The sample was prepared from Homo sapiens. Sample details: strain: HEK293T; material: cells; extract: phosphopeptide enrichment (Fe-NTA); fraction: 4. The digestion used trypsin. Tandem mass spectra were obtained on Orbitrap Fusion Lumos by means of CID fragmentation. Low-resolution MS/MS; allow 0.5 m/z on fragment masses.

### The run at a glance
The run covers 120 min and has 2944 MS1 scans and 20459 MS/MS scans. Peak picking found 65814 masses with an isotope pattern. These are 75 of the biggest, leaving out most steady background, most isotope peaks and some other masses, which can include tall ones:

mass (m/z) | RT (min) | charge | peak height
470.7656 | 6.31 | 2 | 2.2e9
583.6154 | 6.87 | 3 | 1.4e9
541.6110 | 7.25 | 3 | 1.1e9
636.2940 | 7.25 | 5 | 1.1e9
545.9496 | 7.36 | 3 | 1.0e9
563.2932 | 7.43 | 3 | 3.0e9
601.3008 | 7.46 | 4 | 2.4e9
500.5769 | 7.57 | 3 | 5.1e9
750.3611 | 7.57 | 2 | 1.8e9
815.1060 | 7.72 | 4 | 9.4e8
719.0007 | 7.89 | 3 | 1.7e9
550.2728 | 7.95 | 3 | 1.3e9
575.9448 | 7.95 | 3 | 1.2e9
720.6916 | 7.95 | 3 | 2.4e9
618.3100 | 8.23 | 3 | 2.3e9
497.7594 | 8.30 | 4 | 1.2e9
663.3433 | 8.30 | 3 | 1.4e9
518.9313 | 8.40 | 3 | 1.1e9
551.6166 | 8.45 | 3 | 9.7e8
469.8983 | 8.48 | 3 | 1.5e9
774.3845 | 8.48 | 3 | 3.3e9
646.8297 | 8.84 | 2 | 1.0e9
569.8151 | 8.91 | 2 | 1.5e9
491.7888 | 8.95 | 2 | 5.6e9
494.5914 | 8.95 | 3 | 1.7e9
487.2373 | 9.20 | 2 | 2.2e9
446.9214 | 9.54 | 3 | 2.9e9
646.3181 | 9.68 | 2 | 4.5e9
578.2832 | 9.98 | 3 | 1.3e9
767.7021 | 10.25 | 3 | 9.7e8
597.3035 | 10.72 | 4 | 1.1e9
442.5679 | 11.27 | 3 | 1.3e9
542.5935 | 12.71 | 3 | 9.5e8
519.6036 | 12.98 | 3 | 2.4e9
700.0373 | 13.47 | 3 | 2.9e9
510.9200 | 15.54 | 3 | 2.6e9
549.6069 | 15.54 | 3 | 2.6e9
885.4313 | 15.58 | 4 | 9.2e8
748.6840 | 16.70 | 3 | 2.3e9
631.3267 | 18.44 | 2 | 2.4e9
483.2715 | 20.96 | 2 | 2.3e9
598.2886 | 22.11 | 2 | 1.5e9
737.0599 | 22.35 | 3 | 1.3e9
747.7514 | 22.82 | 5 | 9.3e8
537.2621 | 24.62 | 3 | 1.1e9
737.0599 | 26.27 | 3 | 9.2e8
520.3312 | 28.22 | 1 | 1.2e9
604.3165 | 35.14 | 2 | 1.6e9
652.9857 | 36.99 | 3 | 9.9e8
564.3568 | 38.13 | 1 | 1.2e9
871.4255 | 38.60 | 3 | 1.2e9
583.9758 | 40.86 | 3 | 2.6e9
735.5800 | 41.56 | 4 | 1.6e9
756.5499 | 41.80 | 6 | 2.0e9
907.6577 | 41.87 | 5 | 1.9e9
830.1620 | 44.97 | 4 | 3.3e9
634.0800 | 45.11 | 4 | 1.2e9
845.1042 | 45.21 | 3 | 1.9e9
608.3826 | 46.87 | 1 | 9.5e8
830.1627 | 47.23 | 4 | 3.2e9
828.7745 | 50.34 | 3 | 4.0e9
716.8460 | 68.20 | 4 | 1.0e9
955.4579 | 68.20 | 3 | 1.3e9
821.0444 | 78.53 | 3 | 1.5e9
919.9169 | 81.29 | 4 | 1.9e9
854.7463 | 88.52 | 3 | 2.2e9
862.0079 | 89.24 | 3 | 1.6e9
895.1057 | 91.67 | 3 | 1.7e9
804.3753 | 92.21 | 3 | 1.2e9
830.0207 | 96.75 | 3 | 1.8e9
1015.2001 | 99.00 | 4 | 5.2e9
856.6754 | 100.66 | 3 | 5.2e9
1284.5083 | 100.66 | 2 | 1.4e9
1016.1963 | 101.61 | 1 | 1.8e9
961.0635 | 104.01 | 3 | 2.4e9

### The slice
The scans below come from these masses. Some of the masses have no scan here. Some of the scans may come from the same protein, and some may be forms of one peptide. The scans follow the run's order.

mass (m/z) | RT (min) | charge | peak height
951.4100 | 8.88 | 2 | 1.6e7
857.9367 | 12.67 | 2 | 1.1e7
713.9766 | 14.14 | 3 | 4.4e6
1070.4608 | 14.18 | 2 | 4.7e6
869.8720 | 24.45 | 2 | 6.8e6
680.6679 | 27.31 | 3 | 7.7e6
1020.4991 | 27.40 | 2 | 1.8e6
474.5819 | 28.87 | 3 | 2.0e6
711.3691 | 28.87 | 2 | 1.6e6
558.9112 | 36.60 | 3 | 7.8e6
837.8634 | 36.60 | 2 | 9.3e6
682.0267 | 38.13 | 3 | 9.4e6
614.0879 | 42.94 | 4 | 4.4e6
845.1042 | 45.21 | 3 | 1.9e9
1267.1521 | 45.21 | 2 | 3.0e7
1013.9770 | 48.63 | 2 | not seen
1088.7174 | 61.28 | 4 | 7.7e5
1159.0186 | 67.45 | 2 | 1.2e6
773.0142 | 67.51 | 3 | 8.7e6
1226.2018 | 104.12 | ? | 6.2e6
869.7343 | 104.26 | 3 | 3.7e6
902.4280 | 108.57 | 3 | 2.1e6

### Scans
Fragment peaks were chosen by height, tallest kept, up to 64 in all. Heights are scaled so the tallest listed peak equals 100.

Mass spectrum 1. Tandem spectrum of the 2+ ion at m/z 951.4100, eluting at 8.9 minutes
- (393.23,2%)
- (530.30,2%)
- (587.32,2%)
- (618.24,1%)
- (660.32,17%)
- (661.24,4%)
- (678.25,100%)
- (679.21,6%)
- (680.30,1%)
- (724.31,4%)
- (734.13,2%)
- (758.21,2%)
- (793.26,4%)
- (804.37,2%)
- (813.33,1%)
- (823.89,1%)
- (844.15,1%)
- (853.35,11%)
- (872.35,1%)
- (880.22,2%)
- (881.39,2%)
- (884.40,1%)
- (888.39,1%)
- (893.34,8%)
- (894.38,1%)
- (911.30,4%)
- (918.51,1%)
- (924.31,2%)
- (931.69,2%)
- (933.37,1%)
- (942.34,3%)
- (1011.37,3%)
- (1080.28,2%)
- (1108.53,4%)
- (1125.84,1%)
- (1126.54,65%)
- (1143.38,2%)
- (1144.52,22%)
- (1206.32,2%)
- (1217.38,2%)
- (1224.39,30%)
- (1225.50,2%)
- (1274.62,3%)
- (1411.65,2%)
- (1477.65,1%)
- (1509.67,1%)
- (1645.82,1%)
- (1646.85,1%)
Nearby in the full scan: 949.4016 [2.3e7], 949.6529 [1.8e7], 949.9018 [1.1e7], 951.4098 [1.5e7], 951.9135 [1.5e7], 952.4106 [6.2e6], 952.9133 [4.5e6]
Labelled peaks:
y6	678.25
b2	530.30
b3	587.32
b4	724.31
b8	1224.39
y6-H2O	660.32
y11-H3PO4	1217.38
y12-H3PO4	1274.62
y13-H3PO4	1411.65
b6-H3PO4	924.31
b8-H3PO4	1126.54
precursor-H2O++	942.34
y6 M+1	679.21
b8 M+1	1225.50
Peptide call: [TMT6plex]-YHGHS[Phospho]MSDPGVSYR (80%); or [TMT6plex]-YHGHSMS[Phospho]DPGVSYR (20%)
The site of the modification is ambiguous.

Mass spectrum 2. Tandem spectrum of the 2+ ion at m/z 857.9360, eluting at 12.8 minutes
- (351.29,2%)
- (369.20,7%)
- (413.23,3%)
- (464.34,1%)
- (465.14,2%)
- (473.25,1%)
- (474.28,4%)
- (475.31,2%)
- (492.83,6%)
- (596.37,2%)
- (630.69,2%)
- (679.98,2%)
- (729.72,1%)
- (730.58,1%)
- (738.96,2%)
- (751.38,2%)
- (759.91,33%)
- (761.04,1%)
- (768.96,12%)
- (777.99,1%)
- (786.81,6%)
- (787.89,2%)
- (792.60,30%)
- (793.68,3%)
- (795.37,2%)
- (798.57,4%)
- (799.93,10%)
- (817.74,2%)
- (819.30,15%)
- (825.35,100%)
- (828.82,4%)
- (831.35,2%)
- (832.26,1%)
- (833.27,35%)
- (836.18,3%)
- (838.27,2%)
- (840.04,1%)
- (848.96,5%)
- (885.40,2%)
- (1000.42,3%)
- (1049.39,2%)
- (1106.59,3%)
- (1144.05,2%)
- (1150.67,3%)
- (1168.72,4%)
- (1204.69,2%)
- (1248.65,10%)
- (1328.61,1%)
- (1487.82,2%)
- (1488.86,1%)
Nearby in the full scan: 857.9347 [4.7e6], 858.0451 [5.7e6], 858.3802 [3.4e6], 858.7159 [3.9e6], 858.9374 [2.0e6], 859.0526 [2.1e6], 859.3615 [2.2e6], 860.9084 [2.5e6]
Labelled peaks:
y3	369.20
y8	1204.69
y8-H3PO4	1106.59
b2-H3PO4	413.23
b7-H3PO4	1248.65
precursor-H2O++	848.96
Peptide call: [TMT6plex]-NS[Phospho]PVTK[TMT6plex]T[Phospho]PPR (55%); or [TMT6plex]-NS[Phospho]PVT[Phospho]K[TMT6plex]TPPR (5%); or none of these (40%)
The site of the modification is ambiguous.

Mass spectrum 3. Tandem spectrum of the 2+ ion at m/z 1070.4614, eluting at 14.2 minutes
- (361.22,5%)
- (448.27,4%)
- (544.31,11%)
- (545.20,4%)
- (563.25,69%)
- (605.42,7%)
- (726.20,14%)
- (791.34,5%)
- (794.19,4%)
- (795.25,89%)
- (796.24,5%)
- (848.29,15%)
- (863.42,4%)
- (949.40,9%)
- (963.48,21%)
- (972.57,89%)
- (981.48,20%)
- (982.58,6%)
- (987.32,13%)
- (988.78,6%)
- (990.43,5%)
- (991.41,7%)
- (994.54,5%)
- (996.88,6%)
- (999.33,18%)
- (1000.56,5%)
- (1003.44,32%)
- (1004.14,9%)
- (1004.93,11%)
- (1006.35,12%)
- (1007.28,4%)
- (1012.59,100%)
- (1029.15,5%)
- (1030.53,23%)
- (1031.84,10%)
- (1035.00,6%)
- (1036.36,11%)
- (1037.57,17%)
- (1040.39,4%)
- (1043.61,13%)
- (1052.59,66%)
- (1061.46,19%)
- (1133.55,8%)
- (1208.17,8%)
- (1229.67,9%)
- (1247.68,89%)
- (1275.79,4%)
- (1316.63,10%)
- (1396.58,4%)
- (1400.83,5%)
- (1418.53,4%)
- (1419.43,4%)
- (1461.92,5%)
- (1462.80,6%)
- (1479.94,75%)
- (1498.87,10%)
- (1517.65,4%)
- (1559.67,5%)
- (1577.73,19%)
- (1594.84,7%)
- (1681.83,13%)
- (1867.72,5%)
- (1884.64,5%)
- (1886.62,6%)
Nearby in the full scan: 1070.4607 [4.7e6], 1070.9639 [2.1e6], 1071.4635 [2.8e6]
Labelled peaks:
y5	605.42
y7	791.34
y8	848.29
y9	949.40
y10	1036.36
y12	1247.68
y14	1577.73
b1	361.22
b2	448.27
b3	563.25
b4	726.20
b6	990.43
y11-NH3	1133.55
y12-H2O	1229.67
y13-H3PO4	1316.63
y13-H2O	1396.58
y14-H2O	1559.67
y15-H3PO4	1594.84
y16-H3PO4	1681.83
b5-H3PO4	795.25
b7-H3PO4	1006.35
b11-H2O	1418.53
b12-H2O	1517.65
b16-H3PO4	1867.72
precursor-H2O++	1061.46
b5-H3PO4 M+1	796.24
b7-H3PO4 M+1	1007.28
Peptide call: [TMT6plex]-MSDYS[Phospho]PNSTGSVQNTSR (99%)

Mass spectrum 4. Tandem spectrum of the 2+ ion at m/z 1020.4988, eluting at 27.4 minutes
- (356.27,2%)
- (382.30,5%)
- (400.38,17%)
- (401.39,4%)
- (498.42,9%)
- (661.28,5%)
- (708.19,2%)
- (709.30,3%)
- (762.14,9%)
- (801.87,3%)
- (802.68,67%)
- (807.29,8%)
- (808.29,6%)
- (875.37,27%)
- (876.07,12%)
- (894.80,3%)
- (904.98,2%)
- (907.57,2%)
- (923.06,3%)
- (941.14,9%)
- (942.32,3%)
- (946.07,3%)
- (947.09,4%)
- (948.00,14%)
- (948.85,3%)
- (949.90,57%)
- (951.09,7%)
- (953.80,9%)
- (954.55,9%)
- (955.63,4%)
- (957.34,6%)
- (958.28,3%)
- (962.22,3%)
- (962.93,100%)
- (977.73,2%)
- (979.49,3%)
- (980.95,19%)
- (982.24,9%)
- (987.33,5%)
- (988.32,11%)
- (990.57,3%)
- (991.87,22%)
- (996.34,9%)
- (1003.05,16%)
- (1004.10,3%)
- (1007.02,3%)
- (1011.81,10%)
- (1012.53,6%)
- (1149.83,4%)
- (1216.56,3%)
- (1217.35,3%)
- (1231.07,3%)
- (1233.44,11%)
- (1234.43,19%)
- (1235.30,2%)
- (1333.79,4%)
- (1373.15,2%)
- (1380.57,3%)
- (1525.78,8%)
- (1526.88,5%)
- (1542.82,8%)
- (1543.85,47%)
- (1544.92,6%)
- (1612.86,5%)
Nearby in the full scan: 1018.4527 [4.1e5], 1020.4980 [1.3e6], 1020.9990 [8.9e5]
Labelled peaks:
y6	661.28
y14	1542.82
b2	498.42
b4	708.19
b5	807.29
y11-NH3	1216.56
y14-NH3	1525.78
b2-H3PO4	400.38
b5-H3PO4	709.30
y11 or b9-NH3	1233.44
b2-H3PO4 M+1	401.39
y14-NH3 M+1	1526.88
Peptide call: [TMT6plex]-TS[Phospho]PLVSQNNEQGSTLR (85%); or none of these (15%)

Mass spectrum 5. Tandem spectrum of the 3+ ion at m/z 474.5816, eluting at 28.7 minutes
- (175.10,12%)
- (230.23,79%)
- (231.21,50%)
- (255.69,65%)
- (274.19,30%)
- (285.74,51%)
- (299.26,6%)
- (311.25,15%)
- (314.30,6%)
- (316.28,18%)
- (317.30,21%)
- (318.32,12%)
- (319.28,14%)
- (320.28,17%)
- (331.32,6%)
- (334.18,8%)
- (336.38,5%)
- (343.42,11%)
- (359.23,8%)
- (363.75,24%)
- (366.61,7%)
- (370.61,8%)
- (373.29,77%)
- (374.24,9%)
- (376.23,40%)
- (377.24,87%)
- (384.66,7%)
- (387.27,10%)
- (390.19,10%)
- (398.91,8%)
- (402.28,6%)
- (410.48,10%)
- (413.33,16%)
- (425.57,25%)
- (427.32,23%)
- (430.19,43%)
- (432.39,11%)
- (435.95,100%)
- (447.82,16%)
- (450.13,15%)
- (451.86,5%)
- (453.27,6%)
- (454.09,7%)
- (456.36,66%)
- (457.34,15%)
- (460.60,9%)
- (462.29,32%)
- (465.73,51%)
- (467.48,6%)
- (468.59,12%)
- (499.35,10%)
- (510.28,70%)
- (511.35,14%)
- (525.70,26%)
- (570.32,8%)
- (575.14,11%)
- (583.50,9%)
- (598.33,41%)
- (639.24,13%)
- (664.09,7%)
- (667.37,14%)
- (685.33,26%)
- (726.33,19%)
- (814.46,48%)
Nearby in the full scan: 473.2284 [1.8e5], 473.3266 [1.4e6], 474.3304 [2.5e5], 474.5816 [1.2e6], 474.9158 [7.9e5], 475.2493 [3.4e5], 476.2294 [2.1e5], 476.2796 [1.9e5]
Labelled peaks:
y1	175.10
y2	274.19
y3	373.29
y4	510.28
y4++	255.69
y5	639.24
y5++	320.28
y6	726.33
y6++	363.75
y7++	413.33
b1	317.30
b2	430.19
b3-H3PO4	499.35
b4-H3PO4	598.33
b5-H3PO4++	343.42
b6-H3PO4	814.46
a2	402.28
b6-H2O++ or y8-H3PO4++	447.82
b7++ or b8-H3PO4++	525.70
precursor-H2O+++	468.59
y3 M+1	374.24
y4 M+1	511.35
Peptide call: [TMT6plex]-SIS[Phospho]VSEHVVR (98%)

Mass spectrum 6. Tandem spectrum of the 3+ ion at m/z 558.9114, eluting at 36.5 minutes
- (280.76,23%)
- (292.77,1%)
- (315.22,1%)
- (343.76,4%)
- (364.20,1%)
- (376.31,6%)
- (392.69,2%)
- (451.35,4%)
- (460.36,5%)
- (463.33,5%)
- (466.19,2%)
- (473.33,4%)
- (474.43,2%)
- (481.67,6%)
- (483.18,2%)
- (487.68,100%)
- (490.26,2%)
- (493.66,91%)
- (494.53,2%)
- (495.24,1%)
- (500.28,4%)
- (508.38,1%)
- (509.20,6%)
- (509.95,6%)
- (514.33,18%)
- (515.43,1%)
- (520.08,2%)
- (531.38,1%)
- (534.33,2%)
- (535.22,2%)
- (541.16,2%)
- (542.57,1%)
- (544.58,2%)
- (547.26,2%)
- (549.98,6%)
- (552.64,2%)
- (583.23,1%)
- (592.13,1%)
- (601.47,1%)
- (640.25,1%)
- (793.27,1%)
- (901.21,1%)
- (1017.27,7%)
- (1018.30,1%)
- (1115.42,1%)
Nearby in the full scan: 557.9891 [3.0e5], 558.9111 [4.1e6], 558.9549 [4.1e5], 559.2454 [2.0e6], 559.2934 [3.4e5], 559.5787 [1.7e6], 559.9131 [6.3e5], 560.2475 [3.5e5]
Labelled peaks:
y1	376.31
y2	463.33
y3++	280.76
y5++	392.69
y7++	509.95
y5-H3PO4++	343.76
b7-H3PO4	1017.27
b7-H3PO4++	509.20
b7-H3PO4 M+1	1018.30
Peptide call: [TMT6plex]-MES[Phospho]SFGS[Phospho]PSK[TMT6plex] (55%); or [TMT6plex]-MESS[Phospho]FGS[Phospho]PSK[TMT6plex] (40%)
The site of the modification is ambiguous.

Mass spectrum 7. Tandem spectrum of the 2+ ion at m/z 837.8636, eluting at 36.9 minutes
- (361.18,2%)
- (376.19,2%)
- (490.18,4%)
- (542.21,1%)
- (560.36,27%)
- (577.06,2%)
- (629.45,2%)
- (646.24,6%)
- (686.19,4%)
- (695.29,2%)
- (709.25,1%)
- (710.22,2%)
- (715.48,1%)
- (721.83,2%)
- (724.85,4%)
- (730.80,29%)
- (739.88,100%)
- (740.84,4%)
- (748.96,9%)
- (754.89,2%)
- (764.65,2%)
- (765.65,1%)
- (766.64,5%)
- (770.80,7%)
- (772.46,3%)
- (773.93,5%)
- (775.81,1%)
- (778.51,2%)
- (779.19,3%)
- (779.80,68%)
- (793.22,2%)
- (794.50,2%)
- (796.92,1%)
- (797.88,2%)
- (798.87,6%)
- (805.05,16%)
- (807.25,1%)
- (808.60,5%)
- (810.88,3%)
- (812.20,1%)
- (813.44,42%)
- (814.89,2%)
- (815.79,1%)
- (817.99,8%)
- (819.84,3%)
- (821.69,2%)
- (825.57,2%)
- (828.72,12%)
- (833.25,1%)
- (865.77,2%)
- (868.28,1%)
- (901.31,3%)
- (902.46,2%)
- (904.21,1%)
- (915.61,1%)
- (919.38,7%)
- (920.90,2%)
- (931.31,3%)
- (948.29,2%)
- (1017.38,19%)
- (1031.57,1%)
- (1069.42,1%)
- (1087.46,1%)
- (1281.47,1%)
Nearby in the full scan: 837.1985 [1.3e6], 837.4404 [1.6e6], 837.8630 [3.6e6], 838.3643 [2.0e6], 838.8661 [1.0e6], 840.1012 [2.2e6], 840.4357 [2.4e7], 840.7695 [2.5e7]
Labelled peaks:
y1	376.19
y3	560.36
b2	490.18
y4-H3PO4	629.45
y8-H3PO4	1087.46
b4-H3PO4	646.24
b5-H3PO4	793.22
b7-H3PO4	1017.38
precursor-H2O++	828.72
Peptide call: [TMT6plex]-MESS[Phospho]FGS[Phospho]PSK[TMT6plex] (75%); or [TMT6plex]-MES[Phospho]SFGS[Phospho]PSK[TMT6plex] (25%)
The site of the modification is ambiguous.

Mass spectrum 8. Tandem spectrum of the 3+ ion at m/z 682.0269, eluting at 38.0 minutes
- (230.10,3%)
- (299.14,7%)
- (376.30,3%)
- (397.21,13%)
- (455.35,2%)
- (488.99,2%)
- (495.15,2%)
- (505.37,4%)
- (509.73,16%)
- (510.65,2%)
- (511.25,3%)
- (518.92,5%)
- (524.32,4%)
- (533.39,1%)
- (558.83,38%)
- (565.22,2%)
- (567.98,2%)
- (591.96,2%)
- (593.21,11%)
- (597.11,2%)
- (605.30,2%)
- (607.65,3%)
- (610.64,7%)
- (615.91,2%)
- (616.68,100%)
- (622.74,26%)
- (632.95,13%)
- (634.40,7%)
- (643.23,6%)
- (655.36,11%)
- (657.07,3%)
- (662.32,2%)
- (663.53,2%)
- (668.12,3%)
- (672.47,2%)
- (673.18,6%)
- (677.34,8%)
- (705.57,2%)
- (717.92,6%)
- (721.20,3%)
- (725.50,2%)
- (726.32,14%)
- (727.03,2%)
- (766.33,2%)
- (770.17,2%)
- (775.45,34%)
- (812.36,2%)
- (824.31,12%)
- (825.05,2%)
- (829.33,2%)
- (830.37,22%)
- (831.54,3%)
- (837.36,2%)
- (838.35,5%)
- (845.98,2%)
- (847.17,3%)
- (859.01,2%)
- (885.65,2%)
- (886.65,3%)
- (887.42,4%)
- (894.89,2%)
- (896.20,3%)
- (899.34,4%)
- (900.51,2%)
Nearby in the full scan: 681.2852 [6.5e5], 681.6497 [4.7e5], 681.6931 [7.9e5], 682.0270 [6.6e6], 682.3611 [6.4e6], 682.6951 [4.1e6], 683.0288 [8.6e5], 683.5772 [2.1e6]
Labelled peaks:
y1	376.30
y2	505.37
y3	634.40
y5	830.37
y8++	726.32
y10++	824.31
b1	397.21
b3	593.21
b5++	524.32
b6-H3PO4++	558.83
b8-H3PO4++	657.07
y10-H3PO4++ or y9++	775.45
y5 M+1	831.54
Peptide call: [TMT6plex]-S[Phospho]PVPK[TMT6plex]S[Phospho]PVEEK[TMT6plex] (99%)

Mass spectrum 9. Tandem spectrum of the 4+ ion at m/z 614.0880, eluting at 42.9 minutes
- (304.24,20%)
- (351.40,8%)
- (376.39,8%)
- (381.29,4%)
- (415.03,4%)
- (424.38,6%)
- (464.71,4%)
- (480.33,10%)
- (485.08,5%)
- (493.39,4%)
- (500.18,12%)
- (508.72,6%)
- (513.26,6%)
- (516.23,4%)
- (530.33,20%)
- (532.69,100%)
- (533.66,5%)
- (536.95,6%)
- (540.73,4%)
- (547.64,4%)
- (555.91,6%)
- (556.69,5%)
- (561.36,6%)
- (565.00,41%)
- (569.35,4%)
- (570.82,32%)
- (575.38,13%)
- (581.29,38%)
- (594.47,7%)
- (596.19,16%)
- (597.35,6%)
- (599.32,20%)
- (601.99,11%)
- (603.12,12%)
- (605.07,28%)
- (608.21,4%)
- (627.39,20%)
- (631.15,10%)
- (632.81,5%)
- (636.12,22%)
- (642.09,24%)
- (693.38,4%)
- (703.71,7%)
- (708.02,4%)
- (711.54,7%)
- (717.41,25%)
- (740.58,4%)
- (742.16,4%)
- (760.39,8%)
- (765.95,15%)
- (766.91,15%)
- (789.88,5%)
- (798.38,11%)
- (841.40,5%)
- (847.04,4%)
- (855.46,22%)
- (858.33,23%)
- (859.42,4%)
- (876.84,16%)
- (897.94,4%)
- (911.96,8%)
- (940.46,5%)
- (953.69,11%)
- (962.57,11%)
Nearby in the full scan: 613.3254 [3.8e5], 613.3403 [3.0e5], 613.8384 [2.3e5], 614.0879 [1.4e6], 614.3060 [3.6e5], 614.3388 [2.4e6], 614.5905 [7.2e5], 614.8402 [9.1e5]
Labelled peaks:
y2	304.24
y4	530.33
y5	631.15
y7	858.33
y15++	876.84
b7++	636.12
b10++	798.38
b10+++	532.69
b11++	855.46
b11+++	570.82
b13++	962.57
b13-H2O++	953.69
y7 M+1	859.42
Peptide call: [TMT6plex]-DK[TMT6plex]SPVREPIDNLTPEER (98%)

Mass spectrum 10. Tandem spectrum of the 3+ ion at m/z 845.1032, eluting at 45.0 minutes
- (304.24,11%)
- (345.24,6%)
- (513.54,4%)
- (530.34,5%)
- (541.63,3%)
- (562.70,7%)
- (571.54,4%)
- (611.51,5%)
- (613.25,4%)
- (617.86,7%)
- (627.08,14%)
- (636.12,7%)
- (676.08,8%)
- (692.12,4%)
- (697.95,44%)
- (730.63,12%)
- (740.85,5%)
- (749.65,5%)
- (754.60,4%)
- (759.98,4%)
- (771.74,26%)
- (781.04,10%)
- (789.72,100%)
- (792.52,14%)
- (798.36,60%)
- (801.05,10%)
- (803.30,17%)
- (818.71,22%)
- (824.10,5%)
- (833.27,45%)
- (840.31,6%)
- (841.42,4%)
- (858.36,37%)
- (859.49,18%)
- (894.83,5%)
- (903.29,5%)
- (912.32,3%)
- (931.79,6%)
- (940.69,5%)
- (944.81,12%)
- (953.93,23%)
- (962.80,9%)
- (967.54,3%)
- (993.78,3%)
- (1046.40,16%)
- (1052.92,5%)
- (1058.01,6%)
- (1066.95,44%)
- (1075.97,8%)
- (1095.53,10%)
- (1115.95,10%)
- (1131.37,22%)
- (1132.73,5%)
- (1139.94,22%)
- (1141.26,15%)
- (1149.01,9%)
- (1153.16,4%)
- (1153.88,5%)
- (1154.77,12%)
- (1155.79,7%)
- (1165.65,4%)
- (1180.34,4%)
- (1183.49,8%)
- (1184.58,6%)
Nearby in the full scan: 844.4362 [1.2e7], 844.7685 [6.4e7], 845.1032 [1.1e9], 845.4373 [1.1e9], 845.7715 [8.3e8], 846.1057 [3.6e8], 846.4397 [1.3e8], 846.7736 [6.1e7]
Compared with scan 9, the neutral mass is about 79.96 Da heavier. The peaks in common include scan 9's y2, y4 and y7. Moved by the same mass, divided by the ion's charge: scan 9's b7++ to 676.08.
Labelled peaks:
y2	304.24
y4	530.34
y7	858.36
y10	1183.49
y14++	833.27
y16++	1095.53
y16+++	730.63
b1	345.24
b7++	676.08
b9++	781.04
b15++	1115.95
b16++	1180.34
y5-H2O	613.25
y16-H3PO4++	1046.40
y16-H3PO4+++	697.95
b5-H3PO4	967.54
b6-H3PO4++	562.70
b7-H3PO4++	627.08
b10-H3PO4++	789.72
b12-H3PO4++	903.29
b13-H3PO4++	953.93
b15-H3PO4++	1066.95
b16-H3PO4++	1131.37
y7 M+1	859.49
y10 M+1	1184.58
Peptide call: [TMT6plex]-DK[TMT6plex]S[Phospho]PVREPIDNLTPEER (98%)

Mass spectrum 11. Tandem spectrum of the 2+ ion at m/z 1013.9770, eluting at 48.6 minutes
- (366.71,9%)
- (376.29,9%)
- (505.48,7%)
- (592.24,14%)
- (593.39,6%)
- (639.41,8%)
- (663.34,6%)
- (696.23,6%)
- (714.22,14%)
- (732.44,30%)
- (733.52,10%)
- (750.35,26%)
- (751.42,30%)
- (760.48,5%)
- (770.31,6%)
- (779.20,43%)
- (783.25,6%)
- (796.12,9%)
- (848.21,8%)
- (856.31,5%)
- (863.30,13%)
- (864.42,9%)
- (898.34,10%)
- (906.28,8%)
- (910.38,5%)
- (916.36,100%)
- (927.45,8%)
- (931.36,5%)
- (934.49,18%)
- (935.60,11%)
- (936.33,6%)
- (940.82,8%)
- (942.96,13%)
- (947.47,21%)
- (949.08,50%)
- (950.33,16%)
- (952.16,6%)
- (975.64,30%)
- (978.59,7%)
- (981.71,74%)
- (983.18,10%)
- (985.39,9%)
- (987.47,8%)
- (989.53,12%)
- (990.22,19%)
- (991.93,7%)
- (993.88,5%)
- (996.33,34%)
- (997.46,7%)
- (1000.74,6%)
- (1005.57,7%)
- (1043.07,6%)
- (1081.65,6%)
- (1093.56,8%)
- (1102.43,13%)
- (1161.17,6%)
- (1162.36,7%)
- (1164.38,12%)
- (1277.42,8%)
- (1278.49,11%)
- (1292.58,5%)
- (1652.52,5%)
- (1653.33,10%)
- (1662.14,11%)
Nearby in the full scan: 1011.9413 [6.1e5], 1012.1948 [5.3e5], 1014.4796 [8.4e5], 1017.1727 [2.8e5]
Labelled peaks:
y1	376.29
y3	592.24
y4	663.34
y5	750.35
y6	863.30
y7	934.49
y8	1005.57
y15++	779.20
b13	1164.38
b14	1277.42
y5-H2O	732.44
y8-H2O	987.47
y3 M+1	593.39
y5-H2O M+1	733.52
y6 M+1	864.42
y7 M+1	935.60
Peptide call: [Acetyl]-SSSS[Phospho]PPAGAASAAISASEK[TMT6plex] (50%); or [Acetyl]-SS[Phospho]SSPPAGAASAAISASEK[TMT6plex] (15%); or [Acetyl]-S[Phospho]SSSPPAGAASAAISASEK[TMT6plex] (10%); or [Acetyl]-SSS[Phospho]SPPAGAASAAISASEK[TMT6plex] (10%)
The site of the modification is ambiguous.

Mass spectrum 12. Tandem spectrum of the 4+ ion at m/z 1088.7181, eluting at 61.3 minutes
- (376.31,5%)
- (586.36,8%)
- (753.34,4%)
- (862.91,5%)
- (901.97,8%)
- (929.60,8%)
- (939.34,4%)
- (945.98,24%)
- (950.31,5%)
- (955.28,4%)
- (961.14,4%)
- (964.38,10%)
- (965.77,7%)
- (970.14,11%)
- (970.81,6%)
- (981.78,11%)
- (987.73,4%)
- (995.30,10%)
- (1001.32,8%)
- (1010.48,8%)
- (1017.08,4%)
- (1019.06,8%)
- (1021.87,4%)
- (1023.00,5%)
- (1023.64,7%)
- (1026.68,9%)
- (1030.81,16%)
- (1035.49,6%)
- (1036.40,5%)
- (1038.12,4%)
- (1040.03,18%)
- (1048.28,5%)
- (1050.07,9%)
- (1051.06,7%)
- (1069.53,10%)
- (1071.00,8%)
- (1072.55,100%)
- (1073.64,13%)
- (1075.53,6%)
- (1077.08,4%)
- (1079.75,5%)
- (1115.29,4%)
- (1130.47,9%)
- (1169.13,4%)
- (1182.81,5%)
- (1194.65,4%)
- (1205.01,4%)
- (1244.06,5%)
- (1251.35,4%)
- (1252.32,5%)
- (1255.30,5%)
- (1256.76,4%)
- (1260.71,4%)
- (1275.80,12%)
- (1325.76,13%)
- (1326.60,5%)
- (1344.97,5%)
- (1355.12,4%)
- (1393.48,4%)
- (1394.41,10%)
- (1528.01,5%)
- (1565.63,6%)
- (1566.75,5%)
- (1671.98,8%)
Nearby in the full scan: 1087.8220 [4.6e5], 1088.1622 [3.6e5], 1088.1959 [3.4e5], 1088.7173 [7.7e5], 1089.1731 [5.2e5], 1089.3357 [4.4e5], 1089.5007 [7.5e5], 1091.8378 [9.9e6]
Labelled peaks:
y1	376.31
y3	586.36
y4	753.34
y6	939.34
y7	1010.48
y23++	1393.48
y23+++	929.60
b7	964.38
b13	1565.63
y18-H3PO4++	1071.00
y25-H2O+++ or y25-NH3+++	981.78
b13 M+1	1566.75
Peptide call: [TMT6plex]-C[Carbamidomethyl]GSEVTTPENSSSPGMM[Oxidation]DMHDDNSNQSSIADAS[Phospho]PIK[TMT6plex] at M+1 (35%); or [TMT6plex]-C[Carbamidomethyl]GSEVTTPENSSSPGM[Oxidation]MDMHDDNSNQSSIADAS[Phospho]PIK[TMT6plex] at M+1 (30%); or [TMT6plex]-C[Carbamidomethyl]GSEVTTPENSSSPGMMDM[Oxidation]HDDNSNQSSIADAS[Phospho]PIK[TMT6plex] at M+1 (20%); or none of these (15%)
The site of the modification is ambiguous.

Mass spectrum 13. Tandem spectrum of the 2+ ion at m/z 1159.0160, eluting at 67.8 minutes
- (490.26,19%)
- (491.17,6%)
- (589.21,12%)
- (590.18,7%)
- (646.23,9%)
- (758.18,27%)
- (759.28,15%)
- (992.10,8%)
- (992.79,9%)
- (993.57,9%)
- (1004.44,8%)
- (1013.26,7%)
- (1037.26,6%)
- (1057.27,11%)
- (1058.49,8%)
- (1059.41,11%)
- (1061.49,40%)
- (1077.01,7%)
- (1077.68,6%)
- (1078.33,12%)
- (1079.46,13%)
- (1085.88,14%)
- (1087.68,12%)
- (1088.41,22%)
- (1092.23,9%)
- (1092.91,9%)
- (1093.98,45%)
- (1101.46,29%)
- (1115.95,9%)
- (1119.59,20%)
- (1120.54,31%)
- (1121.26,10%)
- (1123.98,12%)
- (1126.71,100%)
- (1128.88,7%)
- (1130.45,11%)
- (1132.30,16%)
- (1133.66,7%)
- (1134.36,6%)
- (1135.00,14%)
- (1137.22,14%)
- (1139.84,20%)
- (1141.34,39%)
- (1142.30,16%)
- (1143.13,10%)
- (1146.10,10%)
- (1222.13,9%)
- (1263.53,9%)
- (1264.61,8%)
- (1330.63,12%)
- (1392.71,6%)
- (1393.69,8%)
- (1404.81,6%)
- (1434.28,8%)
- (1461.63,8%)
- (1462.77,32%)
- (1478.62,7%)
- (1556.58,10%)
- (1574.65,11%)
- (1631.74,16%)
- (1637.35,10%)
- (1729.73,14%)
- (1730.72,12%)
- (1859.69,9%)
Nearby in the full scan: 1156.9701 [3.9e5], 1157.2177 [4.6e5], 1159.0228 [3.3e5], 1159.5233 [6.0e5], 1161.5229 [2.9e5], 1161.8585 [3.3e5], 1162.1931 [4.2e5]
Labelled peaks:
y7	758.18
y14	1574.65
b2	490.26
b3	589.21
b4	646.23
b8	1078.33
b10	1263.53
b11	1392.71
y9-NH3	1037.26
y11-H3PO4	1141.34
y14-H2O	1556.58
y17-H3PO4	1729.73
b12-H3PO4	1461.63
b16-H3PO4	1859.69
b2 M+1	491.17
y7 M+1	759.28
y11-H3PO4 M+1	1142.30
b10 M+1	1264.61
Peptide call: [TMT6plex]-MEVGPFSTGQES[Phospho]PTAENAR (95%)

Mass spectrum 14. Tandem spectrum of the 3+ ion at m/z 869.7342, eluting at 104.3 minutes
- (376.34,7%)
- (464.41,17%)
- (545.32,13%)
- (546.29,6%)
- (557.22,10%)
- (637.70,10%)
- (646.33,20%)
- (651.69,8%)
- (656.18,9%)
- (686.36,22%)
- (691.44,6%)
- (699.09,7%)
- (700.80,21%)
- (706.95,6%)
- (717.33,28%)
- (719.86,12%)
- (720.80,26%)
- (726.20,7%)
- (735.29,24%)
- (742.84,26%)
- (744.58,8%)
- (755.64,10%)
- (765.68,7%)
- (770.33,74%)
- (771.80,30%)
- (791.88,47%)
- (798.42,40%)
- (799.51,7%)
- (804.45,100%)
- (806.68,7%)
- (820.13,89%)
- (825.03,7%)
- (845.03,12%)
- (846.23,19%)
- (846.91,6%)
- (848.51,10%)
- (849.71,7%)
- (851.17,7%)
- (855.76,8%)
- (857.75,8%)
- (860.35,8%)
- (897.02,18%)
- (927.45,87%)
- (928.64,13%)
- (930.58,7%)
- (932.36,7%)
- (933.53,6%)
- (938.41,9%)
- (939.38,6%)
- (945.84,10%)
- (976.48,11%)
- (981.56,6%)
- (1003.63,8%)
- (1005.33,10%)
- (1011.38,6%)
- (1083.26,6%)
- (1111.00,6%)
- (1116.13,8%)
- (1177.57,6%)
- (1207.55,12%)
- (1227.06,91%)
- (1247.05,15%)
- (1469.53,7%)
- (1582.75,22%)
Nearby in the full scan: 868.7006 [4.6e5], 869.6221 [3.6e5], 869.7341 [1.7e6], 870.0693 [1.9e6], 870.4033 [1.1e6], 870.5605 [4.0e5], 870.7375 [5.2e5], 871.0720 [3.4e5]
Labelled peaks:
y4	545.32
y5	646.33
y6	717.33
y8	927.45
y8++	464.41
y10	1207.55
b3	557.22
b7	1005.33
b10++	700.80
b14++	945.84
b15++	981.56
y15-H3PO4++	845.03
y19-H2O++	1116.13
b11-H3PO4	1469.53
b11-H3PO4++	735.29
b12-H3PO4	1582.75
b12-H3PO4++	791.88
b14-H3PO4++	897.02
b15-H3PO4++	932.36
b10-H3PO4++ or y11-H2O++	651.69
y8 M+1	928.64
Peptide call: [TMT6plex]-EPTPS[Phospho]IAS[Phospho]DIS[Phospho]LPIATQELR (65%); or [TMT6plex]-EPT[Phospho]PSIAS[Phospho]DIS[Phospho]LPIATQELR (25%); or [TMT6plex]-EPT[Phospho]PS[Phospho]IASDIS[Phospho]LPIATQELR (5%)
The site of the modification is ambiguous.

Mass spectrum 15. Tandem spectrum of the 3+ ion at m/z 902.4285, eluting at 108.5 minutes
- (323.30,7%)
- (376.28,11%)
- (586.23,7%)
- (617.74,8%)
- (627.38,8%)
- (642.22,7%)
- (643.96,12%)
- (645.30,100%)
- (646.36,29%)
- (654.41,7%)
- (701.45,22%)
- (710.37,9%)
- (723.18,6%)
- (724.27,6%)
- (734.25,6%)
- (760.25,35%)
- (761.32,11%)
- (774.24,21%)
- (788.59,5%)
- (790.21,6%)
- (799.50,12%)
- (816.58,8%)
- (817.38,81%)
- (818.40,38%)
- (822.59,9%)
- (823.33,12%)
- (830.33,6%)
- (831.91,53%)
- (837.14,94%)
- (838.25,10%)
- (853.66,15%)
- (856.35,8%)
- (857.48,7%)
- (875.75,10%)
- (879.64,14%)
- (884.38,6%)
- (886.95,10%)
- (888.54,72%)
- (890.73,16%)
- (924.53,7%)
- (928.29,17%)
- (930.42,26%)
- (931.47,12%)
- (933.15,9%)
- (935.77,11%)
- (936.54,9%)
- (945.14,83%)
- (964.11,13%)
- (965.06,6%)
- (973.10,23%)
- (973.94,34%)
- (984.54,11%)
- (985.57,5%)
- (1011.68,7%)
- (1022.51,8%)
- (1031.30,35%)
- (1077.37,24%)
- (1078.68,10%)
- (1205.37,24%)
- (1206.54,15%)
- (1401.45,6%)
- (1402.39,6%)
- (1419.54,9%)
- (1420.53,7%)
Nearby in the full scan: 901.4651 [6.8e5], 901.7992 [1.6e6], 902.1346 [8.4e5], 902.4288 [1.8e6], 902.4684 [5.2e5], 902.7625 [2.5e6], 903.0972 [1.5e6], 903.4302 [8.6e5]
Labelled peaks:
y1	376.28
y4	645.30
y4++	323.30
y5	760.25
y6	817.38
y7	930.42
y10++	643.96
y16++	984.54
b7	1077.37
b8	1205.37
b10	1419.54
b10++	710.37
b11++	774.24
b12++	831.91
b13++	888.54
b14++	945.14
b15++	973.94
b16++	1031.30
y4-H2O	627.38
b10-H2O	1401.45
b10-H2O++	701.45
b15-H3PO4++	924.53
y15++ or b14-H2O++	935.77
y4 M+1	646.36
y5 M+1	761.32
y6 M+1	818.40
y7 M+1	931.47
b8 M+1	1206.54
b10 M+1	1420.53
Peptide call: [TMT6plex]-SS[Phospho]SS[Phospho]PELQTLQDILGDPGDK[TMT6plex] (35%); or [TMT6plex]-SSS[Phospho]S[Phospho]PELQTLQDILGDPGDK[TMT6plex] (35%); or [TMT6plex]-S[Phospho]SSS[Phospho]PELQTLQDILGDPGDK[TMT6plex] (10%); or [TMT6plex]-SS[Phospho]S[Phospho]SPELQTLQDILGDPGDK[TMT6plex] (5%)
The site of the modification is ambiguous.

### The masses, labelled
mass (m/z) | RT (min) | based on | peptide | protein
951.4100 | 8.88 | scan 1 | [TMT6plex]-YHGHS[Phospho]MSDPGVSYR (site uncertain) | PDHA1 (or a close relative)
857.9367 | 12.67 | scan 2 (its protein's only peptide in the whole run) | [TMT6plex]-NS[Phospho]PVTK[TMT6plex]T[Phospho]PPR (uncertain) | EIF4EBP1, if the peptide is right (rests on one peptide)
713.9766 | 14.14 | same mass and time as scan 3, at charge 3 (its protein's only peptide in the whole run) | [TMT6plex]-MSDYS[Phospho]PNSTGSVQNTSR | TATDN2 (rests on one peptide)
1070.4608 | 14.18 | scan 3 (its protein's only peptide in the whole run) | [TMT6plex]-MSDYS[Phospho]PNSTGSVQNTSR | TATDN2 (rests on one peptide)
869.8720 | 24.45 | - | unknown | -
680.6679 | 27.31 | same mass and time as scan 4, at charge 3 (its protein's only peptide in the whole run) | [TMT6plex]-TS[Phospho]PLVSQNNEQGSTLR | JMJD1C (rests on one peptide)
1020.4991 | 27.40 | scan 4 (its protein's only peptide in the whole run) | [TMT6plex]-TS[Phospho]PLVSQNNEQGSTLR | JMJD1C (rests on one peptide)
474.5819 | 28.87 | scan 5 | [TMT6plex]-SIS[Phospho]VSEHVVR | TSC2
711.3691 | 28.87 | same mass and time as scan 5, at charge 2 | [TMT6plex]-SIS[Phospho]VSEHVVR | TSC2
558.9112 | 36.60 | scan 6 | [TMT6plex]-MES[Phospho]SFGS[Phospho]PSK[TMT6plex] (site uncertain) | ATF7IP
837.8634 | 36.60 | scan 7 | [TMT6plex]-MESS[Phospho]FGS[Phospho]PSK[TMT6plex] (site uncertain) | ATF7IP
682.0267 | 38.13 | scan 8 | [TMT6plex]-S[Phospho]PVPK[TMT6plex]S[Phospho]PVEEK[TMT6plex] | NEFM
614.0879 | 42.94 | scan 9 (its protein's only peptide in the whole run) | [TMT6plex]-DK[TMT6plex]SPVREPIDNLTPEER | RBM39 (rests on one peptide)
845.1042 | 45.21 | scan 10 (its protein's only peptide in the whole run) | [TMT6plex]-DK[TMT6plex]S[Phospho]PVREPIDNLTPEER | RBM39 (rests on one peptide)
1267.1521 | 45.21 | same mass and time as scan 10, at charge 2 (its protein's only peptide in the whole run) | [TMT6plex]-DK[TMT6plex]S[Phospho]PVREPIDNLTPEER | RBM39 (rests on one peptide)
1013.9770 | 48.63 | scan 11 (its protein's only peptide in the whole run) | [Acetyl]-SSSS[Phospho]PPAGAASAAISASEK[TMT6plex] (site uncertain) | PPP2R5A (rests on one peptide)
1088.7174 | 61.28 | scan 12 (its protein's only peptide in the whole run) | [TMT6plex]-C[Carbamidomethyl]GSEVTTPENSSSPGMM[Oxidation]DMHDDNSNQSSIADAS[Phospho]PIK[TMT6plex] at M+1 (site uncertain) | BCL7A (rests on one peptide)
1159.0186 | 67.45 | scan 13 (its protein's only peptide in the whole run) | [TMT6plex]-MEVGPFSTGQES[Phospho]PTAENAR | LAS1L (rests on one peptide)
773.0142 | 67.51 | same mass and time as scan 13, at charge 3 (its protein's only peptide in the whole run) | [TMT6plex]-MEVGPFSTGQES[Phospho]PTAENAR | LAS1L (rests on one peptide)
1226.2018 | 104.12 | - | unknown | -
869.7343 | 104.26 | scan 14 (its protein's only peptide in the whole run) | [TMT6plex]-EPTPS[Phospho]IAS[Phospho]DIS[Phospho]LPIATQELR (site uncertain) | ESYT2 (rests on one peptide)
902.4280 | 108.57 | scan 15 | [TMT6plex]-SS[Phospho]SS[Phospho]PELQTLQDILGDPGDK[TMT6plex] (site uncertain) | TSC2

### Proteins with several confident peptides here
- Scans 5 and 15: 2 peptides of Tuberin (TSC2, P49815). These scans cover residues 979-988 and 1385-1404 of its 1807 residues.